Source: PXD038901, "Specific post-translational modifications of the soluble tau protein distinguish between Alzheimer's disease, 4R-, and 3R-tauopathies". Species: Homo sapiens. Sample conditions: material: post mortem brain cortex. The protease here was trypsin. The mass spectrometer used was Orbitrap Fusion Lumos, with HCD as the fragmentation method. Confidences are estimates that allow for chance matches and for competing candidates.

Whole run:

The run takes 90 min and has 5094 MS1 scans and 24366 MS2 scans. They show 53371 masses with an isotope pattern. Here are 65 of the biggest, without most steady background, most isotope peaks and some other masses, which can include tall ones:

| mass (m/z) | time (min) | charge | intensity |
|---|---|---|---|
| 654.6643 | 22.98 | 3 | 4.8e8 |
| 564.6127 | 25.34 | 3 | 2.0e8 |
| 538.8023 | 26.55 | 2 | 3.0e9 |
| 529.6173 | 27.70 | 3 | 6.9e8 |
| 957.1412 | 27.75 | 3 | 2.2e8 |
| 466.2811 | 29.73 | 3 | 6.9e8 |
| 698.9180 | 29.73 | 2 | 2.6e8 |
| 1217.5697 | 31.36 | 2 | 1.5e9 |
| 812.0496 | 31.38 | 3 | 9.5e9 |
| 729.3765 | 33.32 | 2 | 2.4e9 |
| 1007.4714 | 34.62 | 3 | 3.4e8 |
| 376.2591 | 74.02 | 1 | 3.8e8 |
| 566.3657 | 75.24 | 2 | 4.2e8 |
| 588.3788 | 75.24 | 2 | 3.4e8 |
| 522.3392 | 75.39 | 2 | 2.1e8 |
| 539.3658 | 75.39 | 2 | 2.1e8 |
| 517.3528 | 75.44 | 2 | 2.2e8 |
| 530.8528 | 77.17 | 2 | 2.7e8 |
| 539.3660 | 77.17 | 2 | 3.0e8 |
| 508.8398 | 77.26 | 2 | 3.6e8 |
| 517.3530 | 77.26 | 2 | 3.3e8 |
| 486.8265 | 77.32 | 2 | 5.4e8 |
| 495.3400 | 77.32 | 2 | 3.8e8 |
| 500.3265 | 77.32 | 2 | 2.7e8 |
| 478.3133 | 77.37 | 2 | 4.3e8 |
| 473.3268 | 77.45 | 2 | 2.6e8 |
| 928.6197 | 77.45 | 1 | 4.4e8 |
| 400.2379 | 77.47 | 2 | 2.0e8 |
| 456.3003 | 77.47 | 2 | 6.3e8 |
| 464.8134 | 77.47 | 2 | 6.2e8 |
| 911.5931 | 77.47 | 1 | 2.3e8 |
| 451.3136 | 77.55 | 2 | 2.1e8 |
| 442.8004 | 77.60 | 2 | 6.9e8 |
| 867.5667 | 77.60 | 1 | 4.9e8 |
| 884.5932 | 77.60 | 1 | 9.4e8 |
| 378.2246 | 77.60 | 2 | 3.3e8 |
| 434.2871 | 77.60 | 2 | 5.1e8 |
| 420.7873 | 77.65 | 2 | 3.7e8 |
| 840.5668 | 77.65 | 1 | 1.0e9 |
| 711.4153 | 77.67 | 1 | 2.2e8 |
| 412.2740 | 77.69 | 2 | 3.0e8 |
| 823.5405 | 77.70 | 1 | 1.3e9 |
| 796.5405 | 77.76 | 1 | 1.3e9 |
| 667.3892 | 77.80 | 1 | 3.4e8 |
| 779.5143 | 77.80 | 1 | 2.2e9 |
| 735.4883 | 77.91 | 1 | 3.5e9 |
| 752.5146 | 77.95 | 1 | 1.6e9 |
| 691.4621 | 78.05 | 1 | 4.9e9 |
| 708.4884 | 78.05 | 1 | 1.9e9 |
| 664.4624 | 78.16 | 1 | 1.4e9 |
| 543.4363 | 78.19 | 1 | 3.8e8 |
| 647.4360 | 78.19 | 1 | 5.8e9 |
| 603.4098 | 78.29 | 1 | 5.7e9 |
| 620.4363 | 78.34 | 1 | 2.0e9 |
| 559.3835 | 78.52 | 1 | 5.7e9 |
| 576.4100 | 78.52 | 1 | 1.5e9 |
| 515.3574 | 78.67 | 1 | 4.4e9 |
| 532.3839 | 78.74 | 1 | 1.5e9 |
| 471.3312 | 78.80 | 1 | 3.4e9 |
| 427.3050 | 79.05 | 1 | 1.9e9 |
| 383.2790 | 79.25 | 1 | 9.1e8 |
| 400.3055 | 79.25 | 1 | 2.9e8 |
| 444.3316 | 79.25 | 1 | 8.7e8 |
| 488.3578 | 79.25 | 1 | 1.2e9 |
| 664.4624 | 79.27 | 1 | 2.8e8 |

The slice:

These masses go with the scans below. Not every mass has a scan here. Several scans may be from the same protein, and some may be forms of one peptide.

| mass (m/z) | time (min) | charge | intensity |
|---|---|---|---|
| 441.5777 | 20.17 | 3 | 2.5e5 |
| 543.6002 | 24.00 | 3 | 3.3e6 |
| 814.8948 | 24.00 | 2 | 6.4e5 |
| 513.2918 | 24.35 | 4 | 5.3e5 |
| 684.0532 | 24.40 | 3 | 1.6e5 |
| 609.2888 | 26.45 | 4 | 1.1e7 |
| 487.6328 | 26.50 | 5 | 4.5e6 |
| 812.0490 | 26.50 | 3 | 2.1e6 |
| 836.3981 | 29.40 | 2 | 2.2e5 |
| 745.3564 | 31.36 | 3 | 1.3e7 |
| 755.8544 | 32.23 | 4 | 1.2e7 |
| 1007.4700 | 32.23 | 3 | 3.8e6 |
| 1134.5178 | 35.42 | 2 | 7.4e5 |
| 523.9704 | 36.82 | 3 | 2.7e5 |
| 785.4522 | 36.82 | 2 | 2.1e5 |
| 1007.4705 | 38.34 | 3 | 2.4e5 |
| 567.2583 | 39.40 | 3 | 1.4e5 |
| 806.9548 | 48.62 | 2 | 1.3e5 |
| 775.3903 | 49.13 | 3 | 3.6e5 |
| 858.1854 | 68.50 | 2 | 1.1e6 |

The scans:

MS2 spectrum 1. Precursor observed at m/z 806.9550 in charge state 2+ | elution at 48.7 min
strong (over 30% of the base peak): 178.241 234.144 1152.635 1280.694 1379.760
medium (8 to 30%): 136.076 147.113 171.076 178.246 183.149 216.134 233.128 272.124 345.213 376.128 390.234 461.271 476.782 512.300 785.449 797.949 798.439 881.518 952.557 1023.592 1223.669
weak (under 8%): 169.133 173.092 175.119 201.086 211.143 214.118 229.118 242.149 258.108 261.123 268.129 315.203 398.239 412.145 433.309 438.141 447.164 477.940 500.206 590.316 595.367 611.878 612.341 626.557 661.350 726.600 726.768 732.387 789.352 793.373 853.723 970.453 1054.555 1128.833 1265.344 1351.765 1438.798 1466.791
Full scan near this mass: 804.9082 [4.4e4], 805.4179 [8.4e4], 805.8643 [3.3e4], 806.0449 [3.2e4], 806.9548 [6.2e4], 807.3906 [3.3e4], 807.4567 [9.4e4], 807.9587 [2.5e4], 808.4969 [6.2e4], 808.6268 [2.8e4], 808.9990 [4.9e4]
Shortlist:
  (carb)-GILALRDVAAEAGVSK (prob. 0.75)
Source protein: Cartilage acidic protein 1 (CRTAC1, Q9NQ79), if the peptide is right
Annotation: 147.11 y(1), 173.09 AE-28 internal, 201.09 AE internal, 214.12 b(2), 216.13 y(2)-18, 234.14 y(2), 242.15 VAA internal, 258.11 EAG internal, 272.12 AAE internal, 315.20 y(3)-18, 390.23 y(4), 398.24 b(4), 461.27 y(5), 476.78 b(9)^2+, 512.30 b(10)^2+, 590.32 y(6), 612.34 b(12)^2+, 661.35 y(7), 732.39 y(8), 797.95 prec-18^2+, 798.44 prec-17^2+, 881.52 b(8), 952.56 b(9), 1023.59 b(10), 1152.64 b(11), 1223.67 b(12), 1280.69 b(13), 1351.77 a(14), 1379.76 b(14), 1438.80 a(15), 1466.79 b(15)

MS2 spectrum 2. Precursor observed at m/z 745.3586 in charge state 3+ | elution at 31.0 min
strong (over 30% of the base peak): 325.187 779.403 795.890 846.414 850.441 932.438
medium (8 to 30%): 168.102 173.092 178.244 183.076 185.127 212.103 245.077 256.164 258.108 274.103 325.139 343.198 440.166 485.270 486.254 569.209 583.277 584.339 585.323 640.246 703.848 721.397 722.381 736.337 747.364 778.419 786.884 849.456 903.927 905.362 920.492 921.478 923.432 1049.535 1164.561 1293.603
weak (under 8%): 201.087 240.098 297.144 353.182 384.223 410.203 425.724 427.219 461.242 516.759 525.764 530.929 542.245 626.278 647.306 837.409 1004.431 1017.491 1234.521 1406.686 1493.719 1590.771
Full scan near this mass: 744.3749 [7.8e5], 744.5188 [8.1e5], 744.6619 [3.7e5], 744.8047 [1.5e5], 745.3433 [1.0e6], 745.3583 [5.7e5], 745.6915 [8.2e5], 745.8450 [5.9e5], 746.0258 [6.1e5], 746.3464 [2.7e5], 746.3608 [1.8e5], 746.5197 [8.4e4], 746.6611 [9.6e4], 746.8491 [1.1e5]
Shortlist:
  EAGIGDTPSLEDEAAGHVTQAR(+10) (prob. 0.99)
Source protein: a variant or close relative of Microtubule-associated protein tau (MAPT, P10636)
Annotation: 168.10 y(1)-17, 173.09 a(2), 183.08 b(2)-18, 185.13 y(1), 201.09 b(2), 240.10 b(3)-18, 245.08 ED internal, 256.16 y(2), 258.11 b(3), 274.10 GDT internal, 353.18 b(4)-18, 384.22 y(3), 410.20 b(5)-18, 427.22 PSLE internal, 485.27 y(4), 516.76 y(10)-17^2+, 542.25 PSLED internal, 584.34 y(5), 626.28 b(7)-18, 647.31 y(12)^2+, 703.85 y(13)^2+, 721.40 y(6), 747.36 y(14)^2+, 778.42 y(7), 786.88 y(15)-18^2+, 795.89 y(15)^2+, 837.41 y(16)-18^2+, 846.41 y(16)^2+, 849.46 y(8), 903.93 y(17)^2+, 920.49 y(9), 932.44 y(18)^2+, 1017.49 y(20)^2+, 1049.54 y(10), 1164.56 y(11), 1293.60 y(12), 1406.69 y(13), 1493.72 y(14), 1590.77 y(15)

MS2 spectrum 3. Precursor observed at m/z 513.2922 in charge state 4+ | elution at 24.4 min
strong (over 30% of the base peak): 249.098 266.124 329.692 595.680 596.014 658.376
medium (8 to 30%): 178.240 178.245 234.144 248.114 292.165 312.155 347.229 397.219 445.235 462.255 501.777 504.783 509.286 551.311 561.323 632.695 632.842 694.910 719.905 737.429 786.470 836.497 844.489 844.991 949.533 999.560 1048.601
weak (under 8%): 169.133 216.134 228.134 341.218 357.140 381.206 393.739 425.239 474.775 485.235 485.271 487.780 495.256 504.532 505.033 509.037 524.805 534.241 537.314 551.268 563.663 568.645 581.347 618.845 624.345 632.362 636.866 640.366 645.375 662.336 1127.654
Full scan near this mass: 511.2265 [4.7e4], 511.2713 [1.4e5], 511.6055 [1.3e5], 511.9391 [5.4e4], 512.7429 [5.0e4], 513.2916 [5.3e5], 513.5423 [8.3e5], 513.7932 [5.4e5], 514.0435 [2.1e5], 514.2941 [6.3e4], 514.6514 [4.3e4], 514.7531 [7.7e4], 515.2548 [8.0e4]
Shortlist:
  HQPGGGKVQIVYKPVDLSK (prob. 0.99)
Source protein: a variant or close relative of Microtubule-associated protein tau (MAPT, P10636)
Annotation: 216.13 y(2)-18, 228.13 VQ internal, 234.14 y(2), 248.11 b(2)-18, 249.10 b(2)-17, 266.12 b(2), 292.17 YK internal, 312.16 PVD internal, 329.69 y(6)^2+, 341.22 VQI internal, 347.23 y(3), 381.21 b(8)^2+, 393.74 y(7)^2+, 397.22 PGGGK internal, 425.24 PVDL internal, 445.24 b(9)^2+, 462.26 y(4), 501.78 b(10)^2+, 509.04 prec-17^4+, 509.29 prec-17^4+ 13C, 524.81 y(9)^2+, 534.24 b(6), 551.31 b(11)^2+, 561.32 y(5), 568.65 b(16)^3+, 581.35 y(10)^2+, 595.68 y(17)^3+, 596.01 y(17)^3+ 13C, 632.84 b(12)^2+, 636.87 y(11)-17^2+, 640.37 y(6)-18, 645.38 y(11)^2+, 658.38 y(6), 662.34 b(7), 694.91 y(12)^2+, 786.47 y(7), 844.49 y(16)^2+, 844.99 y(16)^2+ 13C, 949.53 y(8), 1048.60 y(9)

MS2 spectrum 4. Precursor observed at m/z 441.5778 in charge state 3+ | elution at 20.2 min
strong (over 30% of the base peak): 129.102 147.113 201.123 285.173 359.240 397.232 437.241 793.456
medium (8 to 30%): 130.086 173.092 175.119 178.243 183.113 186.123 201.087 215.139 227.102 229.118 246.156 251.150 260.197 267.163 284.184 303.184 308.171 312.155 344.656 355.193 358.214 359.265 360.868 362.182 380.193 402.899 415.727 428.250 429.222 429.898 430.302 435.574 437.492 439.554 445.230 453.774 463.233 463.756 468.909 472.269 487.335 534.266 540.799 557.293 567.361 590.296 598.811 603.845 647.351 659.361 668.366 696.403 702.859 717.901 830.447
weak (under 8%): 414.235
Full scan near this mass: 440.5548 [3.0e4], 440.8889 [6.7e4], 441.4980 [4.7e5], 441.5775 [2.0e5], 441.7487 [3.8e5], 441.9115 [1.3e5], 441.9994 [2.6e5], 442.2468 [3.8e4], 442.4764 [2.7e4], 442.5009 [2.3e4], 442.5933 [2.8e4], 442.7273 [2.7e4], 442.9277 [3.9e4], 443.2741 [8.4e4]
Shortlist:
  ELHLDNNKLAR (prob. 0.99)
Source protein: Biglycan (BGN, P21810)
Annotation: 175.12 y(1), 215.14 a(2), 246.16 y(2), 358.21 y(6)^2+, 359.24 y(3), 360.87 y(9)^3+, 362.18 b(3)-18, 380.19 b(3), 415.73 y(7)^2+, 435.57 prec-18^3+, 463.76 y(8)-17^2+, 472.27 y(8)^2+, 487.34 y(4), 540.80 y(9)^2+, 590.30 b(5)-18, 830.45 y(7)
Likely also present: KAEVEGKDLPEHAVLK (4+, m/z 441.50): 147.11 y(1), 260.20 y(2), 359.27 y(3), 428.25 b(4), 430.30 y(4), 557.29 b(5), 567.36 y(5), 696.40 y(6), 793.46 y(7)

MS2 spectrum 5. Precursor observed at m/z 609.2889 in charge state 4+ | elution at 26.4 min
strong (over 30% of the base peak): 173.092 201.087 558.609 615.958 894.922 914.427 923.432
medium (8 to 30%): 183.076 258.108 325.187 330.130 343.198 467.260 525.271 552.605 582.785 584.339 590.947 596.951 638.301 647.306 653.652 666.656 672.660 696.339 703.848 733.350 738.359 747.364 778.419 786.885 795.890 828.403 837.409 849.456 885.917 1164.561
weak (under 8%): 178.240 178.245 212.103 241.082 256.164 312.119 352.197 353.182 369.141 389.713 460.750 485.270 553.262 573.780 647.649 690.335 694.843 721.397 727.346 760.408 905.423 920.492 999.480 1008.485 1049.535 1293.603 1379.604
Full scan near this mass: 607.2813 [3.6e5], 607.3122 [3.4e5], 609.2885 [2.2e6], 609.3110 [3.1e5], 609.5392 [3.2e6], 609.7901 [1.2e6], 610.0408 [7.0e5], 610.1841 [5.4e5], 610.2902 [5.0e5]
Against scan 2, this peptide measures about 200.07 Da heavier. Recurring here: scan 2's y(9), y(10), y(11), y(12), y(12)^2+, y(13)^2+, y(14)^2+ and y(15)^2+.
Shortlist:
  AEEAGIGDTPSLEDEAAGHVTQAR(+10) (prob. 0.99)
Source protein: a variant or close relative of Microtubule-associated protein tau (MAPT, P10636)
Annotation: 173.09 a(2), 183.08 b(2)-18, 201.09 b(2), 256.16 y(2), 258.11 EAG internal, 312.12 b(3)-18, 330.13 b(3), 352.20 y(6)-18^2+, 389.71 y(7)^2+, 460.75 y(9)^2+, 467.26 y(4)-18, 485.27 y(4), 525.27 y(10)^2+, 553.26 b(6)-18, 573.78 y(11)-18^2+, 582.79 y(11)^2+, 584.34 y(5), 638.30 y(12)-18^2+, 647.31 y(12)^2+, 694.84 y(13)-18^2+, 703.85 y(13)^2+, 721.40 y(6), 738.36 y(14)-18^2+, 747.36 y(14)^2+, 760.41 y(7)-18, 778.42 y(7), 786.89 y(15)-18^2+, 795.89 y(15)^2+, 837.41 y(16)-18^2+, 849.46 y(8), 894.92 y(17)-18^2+, 920.49 y(9), 923.43 y(18)-18^2+, 1008.49 y(20)-18^2+, 1049.54 y(10), 1164.56 y(11), 1293.60 y(12)

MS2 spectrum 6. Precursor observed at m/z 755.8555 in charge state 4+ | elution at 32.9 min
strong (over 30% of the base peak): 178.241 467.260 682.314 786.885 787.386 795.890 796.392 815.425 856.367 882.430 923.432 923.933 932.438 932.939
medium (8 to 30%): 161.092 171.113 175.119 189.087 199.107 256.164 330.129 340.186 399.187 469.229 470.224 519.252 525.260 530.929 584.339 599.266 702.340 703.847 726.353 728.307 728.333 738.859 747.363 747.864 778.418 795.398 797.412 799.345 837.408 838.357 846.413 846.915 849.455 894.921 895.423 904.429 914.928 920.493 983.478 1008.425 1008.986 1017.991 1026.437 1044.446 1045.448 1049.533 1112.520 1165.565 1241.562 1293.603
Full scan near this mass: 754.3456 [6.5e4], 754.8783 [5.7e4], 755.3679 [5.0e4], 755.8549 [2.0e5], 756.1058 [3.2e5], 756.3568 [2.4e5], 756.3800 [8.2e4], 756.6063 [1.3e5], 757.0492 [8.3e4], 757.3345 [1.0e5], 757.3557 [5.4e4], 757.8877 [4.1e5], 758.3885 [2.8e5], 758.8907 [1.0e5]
Compared with scan 5, the neutral mass is about 586.27 Da heavier. The peaks in common include that scan's y(7), y(8), y(9), y(10), y(12), y(13)^2+, y(14)^2+ and y(15)^2+.
Shortlist:
  STPTAEAEEAGIGDTPSLEDEAAGHVTQAR(+10) (prob. 0.99)
Source protein: a variant or close relative of Microtubule-associated protein tau (MAPT, P10636)
Annotation: 161.09 a(2), 171.11 GI internal, 189.09 b(2), 199.11 TP internal, 256.16 y(2), 330.13 EAE internal, 399.19 PTAE internal, 467.26 y(4)-18, 470.22 PTAEA internal, 530.93 y(15)^3+, 584.34 y(5), 599.27 PTAEAE internal, 702.34 y(21)^3+, 703.85 y(13)^2+, 747.36 y(14)^2+, 747.86 y(14)^2+ 13C, 778.42 y(7), 786.89 y(15)-18^2+, 787.39 y(15)-18^2+ 13C, 795.89 y(15)^2+, 796.39 y(15)^2+ 13C, 837.41 y(16)-18^2+, 846.41 y(16)^2+, 846.92 y(16)^2+ 13C, 849.46 y(8), 894.92 y(17)-18^2+, 895.42 y(17)-18^2+ 13C, 920.49 y(9), 923.43 y(18)-18^2+, 923.93 y(18)-18^2+ 13C, 932.44 y(18)^2+, 932.94 y(18)^2+ 13C, 1008.99 y(20)-17^2+, 1026.44 b(11)-18, 1044.45 b(11), 1049.53 y(10), 1293.60 y(12)

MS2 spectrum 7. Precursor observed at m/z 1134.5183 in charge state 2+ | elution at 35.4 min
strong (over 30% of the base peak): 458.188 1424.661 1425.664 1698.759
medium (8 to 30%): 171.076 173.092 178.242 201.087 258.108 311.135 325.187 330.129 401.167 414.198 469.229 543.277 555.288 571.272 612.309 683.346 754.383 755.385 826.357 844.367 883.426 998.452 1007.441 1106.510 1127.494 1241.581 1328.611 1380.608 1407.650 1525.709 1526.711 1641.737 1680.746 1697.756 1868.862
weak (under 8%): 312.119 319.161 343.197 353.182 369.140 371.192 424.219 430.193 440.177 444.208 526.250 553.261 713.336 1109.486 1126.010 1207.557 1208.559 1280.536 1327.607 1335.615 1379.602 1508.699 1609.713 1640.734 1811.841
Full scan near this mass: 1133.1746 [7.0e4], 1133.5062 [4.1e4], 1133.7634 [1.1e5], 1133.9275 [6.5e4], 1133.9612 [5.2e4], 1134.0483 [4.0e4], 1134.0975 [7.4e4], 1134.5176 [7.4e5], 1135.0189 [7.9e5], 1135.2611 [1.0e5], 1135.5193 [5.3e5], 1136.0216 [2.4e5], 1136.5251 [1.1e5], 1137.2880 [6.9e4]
Relative to scan 5, this peptide measures about 166.10 Da lighter. Shared peaks include that scan's b(2) and b(3). Shifted by that mass: scan 5's y(4) to 319.16 (y(3) here), y(6) to 555.29 (y(5) here), y(7) to 612.31 (y(6) here), y(8) to 683.35 (y(7) here), y(9) to 754.38 (y(8) here).
Shortlist:
  AEEAGIGDTPSLEDEAAGHVTQA (prob. 0.99)
Source protein: a variant or close relative of Microtubule-associated protein tau (MAPT, P10636)
Annotation: 173.09 a(2), 201.09 b(2), 258.11 EAG internal, 312.12 b(3)-18, 319.16 y(3), 330.13 b(3), 371.19 EAGI internal, 401.17 b(4), 430.19 a(5), 440.18 b(5)-18, 458.19 b(5), 543.28 a(6), 553.26 b(6)-18, 555.29 y(5), 571.27 b(6), 612.31 y(6), 683.35 y(7), 754.38 y(8), 826.36 b(9)-18, 844.37 b(9), 883.43 y(9), 998.45 y(10), 1109.49 y(11)-18, 1126.01 prec-17^2+, 1127.49 y(11), 1327.61 y(13), 1328.61 y(13) 13C, 1424.66 y(14), 1425.66 y(14) 13C, 1525.71 y(15), 1640.73 y(16), 1680.75 y(17)-17, 1697.76 y(17)

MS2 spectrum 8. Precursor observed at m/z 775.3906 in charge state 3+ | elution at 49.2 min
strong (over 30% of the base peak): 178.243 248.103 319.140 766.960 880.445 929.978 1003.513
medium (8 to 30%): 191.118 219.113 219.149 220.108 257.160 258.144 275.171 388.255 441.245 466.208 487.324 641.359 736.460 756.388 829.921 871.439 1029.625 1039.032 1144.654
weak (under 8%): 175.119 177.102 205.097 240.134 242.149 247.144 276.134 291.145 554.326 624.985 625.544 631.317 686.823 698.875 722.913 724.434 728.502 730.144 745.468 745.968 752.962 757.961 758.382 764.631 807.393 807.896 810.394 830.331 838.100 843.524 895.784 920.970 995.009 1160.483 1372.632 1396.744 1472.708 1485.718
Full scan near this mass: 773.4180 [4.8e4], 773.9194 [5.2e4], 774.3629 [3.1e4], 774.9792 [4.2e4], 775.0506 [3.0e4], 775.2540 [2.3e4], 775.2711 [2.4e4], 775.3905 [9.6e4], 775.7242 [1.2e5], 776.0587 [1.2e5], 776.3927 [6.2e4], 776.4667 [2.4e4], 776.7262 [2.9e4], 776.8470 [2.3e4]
Shortlist:
  (carb)-GFAFVTFDDHDSVDKIVIQK (prob. 0.80)
Source protein: Heterogeneous nuclear ribonucleoprotein A1 (HNRNPA1, P09651) (or a close relative), if the peptide is right
Annotation: 191.12 FA-28 internal, 219.11 FA internal, 219.15 FV-28 internal, 220.11 a(2), 242.15 IQ internal, 247.14 FV internal, 248.10 b(2), 257.16 y(2)-18, 258.14 y(2)-17, 275.17 y(2), 291.15 a(3), 319.14 b(3), 388.26 y(3), 466.21 b(4), 487.32 y(4), 641.36 y(11)^2+, 698.88 y(12)^2+, 728.50 y(6), 756.39 y(13)^2+, 829.92 y(14)^2+, 843.52 y(7), 871.44 y(15)-18^2+, 880.45 y(15)^2+, 920.97 y(16)-18^2+, 929.98 y(16)^2+, 995.01 y(17)-17^2+, 1003.51 y(17)^2+, 1029.63 y(9), 1039.03 y(18)^2+, 1144.65 y(10), 1396.74 y(12)

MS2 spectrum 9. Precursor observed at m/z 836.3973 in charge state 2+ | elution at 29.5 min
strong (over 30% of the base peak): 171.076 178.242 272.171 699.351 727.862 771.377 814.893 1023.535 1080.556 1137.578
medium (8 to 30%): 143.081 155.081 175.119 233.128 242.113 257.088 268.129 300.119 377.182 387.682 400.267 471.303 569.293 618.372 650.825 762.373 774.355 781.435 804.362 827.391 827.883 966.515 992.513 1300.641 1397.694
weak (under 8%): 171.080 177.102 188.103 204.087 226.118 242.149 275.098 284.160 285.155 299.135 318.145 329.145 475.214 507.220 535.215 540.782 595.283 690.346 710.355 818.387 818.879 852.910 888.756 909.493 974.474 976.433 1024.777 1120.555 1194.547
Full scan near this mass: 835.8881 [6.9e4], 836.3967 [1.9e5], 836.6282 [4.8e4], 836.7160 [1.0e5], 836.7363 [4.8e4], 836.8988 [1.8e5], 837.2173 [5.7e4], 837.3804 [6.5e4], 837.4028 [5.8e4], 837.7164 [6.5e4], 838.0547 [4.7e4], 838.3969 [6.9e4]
Shortlist:
  (carb)-SSGPYGGGGQYFAKPR (prob. 0.85)
Source protein: Heterogeneous nuclear ribonucleoprotein A1 (HNRNPA1, P09651)
Annotation: 155.08 GP internal, 175.12 y(1), 242.11 SGP internal, 257.09 b(3)-18, 272.17 y(2), 275.10 b(3), 318.15 GPY internal, 400.27 y(3), 471.30 y(4), 507.22 a(5), 535.22 b(5), 540.78 y(10)^2+, 569.29 y(11)^2+, 618.37 y(5), 650.83 y(12)^2+, 699.35 y(13)^2+, 727.86 y(14)^2+, 762.37 y(15)-18^2+, 771.38 y(15)^2+, 781.44 y(6), 827.39 prec-18^2+, 827.88 prec-17^2+, 909.49 y(7), 966.52 y(8), 1023.54 y(9), 1080.56 y(10), 1120.56 y(11)-17, 1137.58 y(11), 1300.64 y(12), 1397.69 y(13)

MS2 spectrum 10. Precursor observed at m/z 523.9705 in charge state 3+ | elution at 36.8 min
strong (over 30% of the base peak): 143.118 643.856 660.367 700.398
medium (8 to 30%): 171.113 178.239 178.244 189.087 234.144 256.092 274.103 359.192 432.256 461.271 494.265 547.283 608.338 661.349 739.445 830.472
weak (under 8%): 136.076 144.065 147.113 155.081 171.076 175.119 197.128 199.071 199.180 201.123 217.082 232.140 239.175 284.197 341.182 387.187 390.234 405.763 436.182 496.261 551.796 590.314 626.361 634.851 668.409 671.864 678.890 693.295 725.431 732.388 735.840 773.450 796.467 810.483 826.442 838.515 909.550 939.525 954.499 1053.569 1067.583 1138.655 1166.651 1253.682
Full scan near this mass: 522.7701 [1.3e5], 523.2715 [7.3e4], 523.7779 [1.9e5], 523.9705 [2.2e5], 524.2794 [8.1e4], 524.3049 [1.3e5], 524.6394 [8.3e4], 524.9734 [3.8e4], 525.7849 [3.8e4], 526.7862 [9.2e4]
Shortlist:
  GILALRDVAAEAGVSK (prob. 0.99)
Source protein: Cartilage acidic protein 1 (CRTAC1, Q9NQ79)
Annotation: 143.12 a(2), 147.11 y(1), 171.11 b(2), 234.14 y(2), 284.20 b(3), 390.23 y(4), 461.27 y(5), 551.80 y(11)^2+, 590.31 y(6), 608.34 y(12)^2+, 634.85 y(13)-18^2+, 643.86 y(13)^2+, 660.37 b(14)-17^2+, 661.35 y(7), 700.40 y(14)^2+, 732.39 y(8), 739.45 b(7), 838.52 b(8), 909.55 b(9)

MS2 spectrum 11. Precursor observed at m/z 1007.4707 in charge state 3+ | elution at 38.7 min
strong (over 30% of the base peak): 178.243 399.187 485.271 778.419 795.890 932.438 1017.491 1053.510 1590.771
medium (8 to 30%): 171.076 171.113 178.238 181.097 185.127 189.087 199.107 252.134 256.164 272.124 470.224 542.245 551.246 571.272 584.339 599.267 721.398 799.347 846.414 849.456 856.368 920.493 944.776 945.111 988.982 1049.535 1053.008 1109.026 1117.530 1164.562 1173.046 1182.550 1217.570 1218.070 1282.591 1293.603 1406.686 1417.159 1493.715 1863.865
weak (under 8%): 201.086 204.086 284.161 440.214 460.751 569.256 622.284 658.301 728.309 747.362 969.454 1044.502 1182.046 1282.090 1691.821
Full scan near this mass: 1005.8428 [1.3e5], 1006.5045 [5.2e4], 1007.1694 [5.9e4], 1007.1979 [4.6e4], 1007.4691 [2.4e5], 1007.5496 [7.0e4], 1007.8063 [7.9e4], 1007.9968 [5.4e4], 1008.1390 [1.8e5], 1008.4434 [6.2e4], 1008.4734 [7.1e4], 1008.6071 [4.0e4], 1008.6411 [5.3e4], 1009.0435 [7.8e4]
The same neutral mass as scan 6, in a different charge state, but 6 min later. The peaks in common include that scan's y(8), y(9), y(10), y(12), y(14)^2+, y(15)^2+, y(16)^2+ and y(18)^2+.
Shortlist:
  STPTAEAEEAGIGDTPSLEDEAAGHVTQAR(+10) (prob. 0.99)
Source protein: a variant or close relative of Microtubule-associated protein tau (MAPT, P10636)
Annotation: 171.08 b(2)-18, 171.11 GI internal, 181.10 TP-18 internal, 185.13 y(1), 189.09 b(2), 199.11 TP internal, 201.09 AE internal, 256.16 y(2), 272.12 AEA internal, 284.16 y(5)-17^2+, 399.19 PTAE internal, 440.21 b(5)-18, 460.75 y(9)^2+, 470.22 PTAEA internal, 485.27 y(4), 542.25 PSLED internal, 569.26 b(6)-18, 584.34 y(5), 599.27 PTAEAE internal, 658.30 b(7), 721.40 y(6), 747.36 y(14)^2+, 778.42 y(7), 795.89 y(15)^2+, 846.41 y(16)^2+, 849.46 y(8), 920.49 y(9), 932.44 y(18)^2+, 944.78 y(28)^3+, 945.11 y(28)^3+ 13C, 988.98 y(19)^2+, 1017.49 y(20)^2+, 1044.50 y(21)-17^2+, 1049.54 y(10), 1053.01 y(21)^2+, 1053.51 y(21)^2+ 13C, 1109.03 y(22)-17^2+, 1117.53 y(22)^2+, 1164.56 y(11), 1173.05 y(23)-18^2+, 1182.05 y(23)^2+, 1182.55 y(23)^2+ 13C, 1217.57 y(24)^2+, 1282.09 y(25)^2+, 1282.59 y(25)^2+ 13C, 1293.60 y(12), 1406.69 y(13), 1493.72 y(14), 1590.77 y(15), 1691.82 y(16), 1863.87 y(18)

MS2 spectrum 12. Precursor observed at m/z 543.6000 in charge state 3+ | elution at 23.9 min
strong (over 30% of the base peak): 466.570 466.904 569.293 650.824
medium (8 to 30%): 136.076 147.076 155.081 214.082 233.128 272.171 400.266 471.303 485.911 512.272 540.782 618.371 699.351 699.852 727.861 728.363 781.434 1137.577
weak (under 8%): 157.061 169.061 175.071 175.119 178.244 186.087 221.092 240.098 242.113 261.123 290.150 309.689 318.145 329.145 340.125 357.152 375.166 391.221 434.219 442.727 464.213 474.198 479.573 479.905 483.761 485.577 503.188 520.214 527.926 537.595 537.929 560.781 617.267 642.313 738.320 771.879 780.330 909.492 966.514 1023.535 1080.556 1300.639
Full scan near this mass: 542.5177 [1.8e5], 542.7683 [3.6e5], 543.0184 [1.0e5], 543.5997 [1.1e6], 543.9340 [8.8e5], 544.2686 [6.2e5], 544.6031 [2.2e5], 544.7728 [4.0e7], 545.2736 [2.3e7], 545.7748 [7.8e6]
Against scan 9, this peptide measures about 43.00 Da lighter. Shared peaks include that scan's y(10), y(10)^2+, y(11), y(11)^2+, y(12), y(12)^2+, y(13)^2+ and y(14)^2+.
Shortlist:
  SSGPYGGGGQYFAKPR (prob. 0.99)
Source protein: Heterogeneous nuclear ribonucleoprotein A1 (HNRNPA1, P09651)
Annotation: 136.08 imm. Y, 147.08 a(2), 155.08 GP internal, 157.06 b(2)-18, 175.07 b(2), 175.12 y(1), 186.09 GQ internal, 214.08 b(3)-18, 221.09 YG internal, 233.13 PY-28 internal, 242.11 SGP internal, 261.12 PY internal, 272.17 y(2), 309.69 y(5)^2+, 318.15 GPY internal, 329.15 b(4), 375.17 GPYG internal, 391.22 y(6)^2+, 400.27 y(3), 466.57 y(13)^3+, 466.90 y(13)^3+ 13C, 471.30 y(4), 474.20 b(5)-18, 483.76 y(8)^2+, 485.58 y(14)^3+, 512.27 y(9)^2+, 537.60 prec-18^3+, 540.78 y(10)^2+, 560.78 y(11)-17^2+, 569.29 y(11)^2+, 618.37 y(5), 642.31 y(12)-17^2+, 650.82 y(12)^2+, 699.35 y(13)^2+, 699.85 y(13)^2+ 13C, 727.86 y(14)^2+, 728.36 y(14)^2+ 13C, 781.43 y(6), 909.49 y(7), 966.51 y(8), 1023.54 y(9), 1080.56 y(10), 1137.58 y(11), 1300.64 y(12)

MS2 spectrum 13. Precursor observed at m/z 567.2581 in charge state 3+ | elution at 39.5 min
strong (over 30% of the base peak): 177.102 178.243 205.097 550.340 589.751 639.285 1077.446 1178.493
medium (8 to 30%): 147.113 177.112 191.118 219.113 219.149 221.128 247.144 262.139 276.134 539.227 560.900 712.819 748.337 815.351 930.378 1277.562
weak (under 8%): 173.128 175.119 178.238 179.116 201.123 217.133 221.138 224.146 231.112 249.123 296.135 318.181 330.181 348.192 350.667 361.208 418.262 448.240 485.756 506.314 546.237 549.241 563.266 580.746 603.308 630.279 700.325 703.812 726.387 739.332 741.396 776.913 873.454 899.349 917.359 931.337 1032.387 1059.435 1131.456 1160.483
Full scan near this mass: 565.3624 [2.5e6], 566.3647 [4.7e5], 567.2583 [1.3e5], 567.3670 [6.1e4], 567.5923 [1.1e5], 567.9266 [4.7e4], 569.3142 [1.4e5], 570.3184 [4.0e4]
Shortlist:
  GFAFVTFDDHDSVDK (prob. 0.99)
Source protein: Heterogeneous nuclear ribonucleoprotein A1 (HNRNPA1, P09651) (or a close relative)
Annotation: 147.11 y(1), 173.13 VT-28 internal, 177.10 a(2), 191.12 FA-28 internal, 201.12 VT internal, 205.10 b(2), 219.11 FA internal, 219.15 FV-28 internal, 221.13 TF-28 internal, 231.11 TF-18 internal, 247.14 FV internal, 249.12 TF internal, 262.14 y(2), 276.13 b(3), 318.18 AFV internal, 330.18 FVT-18 internal, 348.19 FVT internal, 350.67 y(6)^2+, 361.21 y(3), 448.24 y(4), 539.23 y(9)^2+, 546.24 y(5)-17, 563.27 y(5), 580.75 y(10)-18^2+, 589.75 y(10)^2+, 630.28 y(11)-18^2+, 639.29 y(11)^2+, 700.33 y(6), 703.81 y(12)-18^2+, 712.82 y(12)^2+, 739.33 y(13)-18^2+, 748.34 y(13)^2+, 815.35 y(7), 930.38 y(8), 1059.44 y(9)-18, 1077.45 y(9), 1160.48 y(10)-18, 1178.49 y(10), 1277.56 y(11)

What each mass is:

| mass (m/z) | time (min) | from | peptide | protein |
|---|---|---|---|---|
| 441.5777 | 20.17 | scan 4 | ELHLDNNKLAR | BGN |
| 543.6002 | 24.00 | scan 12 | SSGPYGGGGQYFAKPR | HNRNPA1 |
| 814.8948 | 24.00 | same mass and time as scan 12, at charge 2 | SSGPYGGGGQYFAKPR | HNRNPA1 |
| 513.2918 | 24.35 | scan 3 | HQPGGGKVQIVYKPVDLSK | a variant or close relative of MAPT |
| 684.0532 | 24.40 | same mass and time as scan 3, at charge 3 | HQPGGGKVQIVYKPVDLSK | a variant or close relative of MAPT |
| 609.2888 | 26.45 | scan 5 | AEEAGIGDTPSLEDEAAGHVTQAR(+10) | a variant or close relative of MAPT |
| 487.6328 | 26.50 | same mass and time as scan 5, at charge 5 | AEEAGIGDTPSLEDEAAGHVTQAR(+10) | a variant or close relative of MAPT |
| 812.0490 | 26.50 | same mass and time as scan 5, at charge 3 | AEEAGIGDTPSLEDEAAGHVTQAR(+10) | a variant or close relative of MAPT |
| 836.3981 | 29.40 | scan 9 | (carb)-SSGPYGGGGQYFAKPR | HNRNPA1 |
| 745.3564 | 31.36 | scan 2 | EAGIGDTPSLEDEAAGHVTQAR(+10) | a variant or close relative of MAPT |
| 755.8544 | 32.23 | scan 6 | STPTAEAEEAGIGDTPSLEDEAAGHVTQAR(+10) | a variant or close relative of MAPT |
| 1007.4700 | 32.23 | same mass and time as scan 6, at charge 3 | STPTAEAEEAGIGDTPSLEDEAAGHVTQAR(+10) | a variant or close relative of MAPT |
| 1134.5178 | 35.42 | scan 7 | AEEAGIGDTPSLEDEAAGHVTQA | a variant or close relative of MAPT |
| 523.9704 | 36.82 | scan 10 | GILALRDVAAEAGVSK | CRTAC1 |
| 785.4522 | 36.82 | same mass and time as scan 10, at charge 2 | GILALRDVAAEAGVSK | CRTAC1 |
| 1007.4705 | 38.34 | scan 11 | STPTAEAEEAGIGDTPSLEDEAAGHVTQAR(+10) | a variant or close relative of MAPT |
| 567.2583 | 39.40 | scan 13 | GFAFVTFDDHDSVDK | HNRNPA1 (or a close relative) |
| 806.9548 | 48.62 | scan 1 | (carb)-GILALRDVAAEAGVSK (uncertain) | CRTAC1, if the peptide is right |
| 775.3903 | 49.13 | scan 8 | (carb)-GFAFVTFDDHDSVDKIVIQK (uncertain) | HNRNPA1 (or a close relative), if the peptide is right |
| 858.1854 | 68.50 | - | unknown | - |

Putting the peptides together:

- Scans 2, 3, 5, 6, 7 and 11: 5 peptides of Microtubule-associated protein tau (MAPT, P10636) or of its close relatives.
- Scans 9, 12 and 13: 2 peptides of Heterogeneous nuclear ribonucleoprotein A1 (HNRNPA1, P09651). These scans cover residues 147-161 and 337-352 of its 372 residues. 1 of the peptides could also come from a close relative. Scan 8 may belong here too.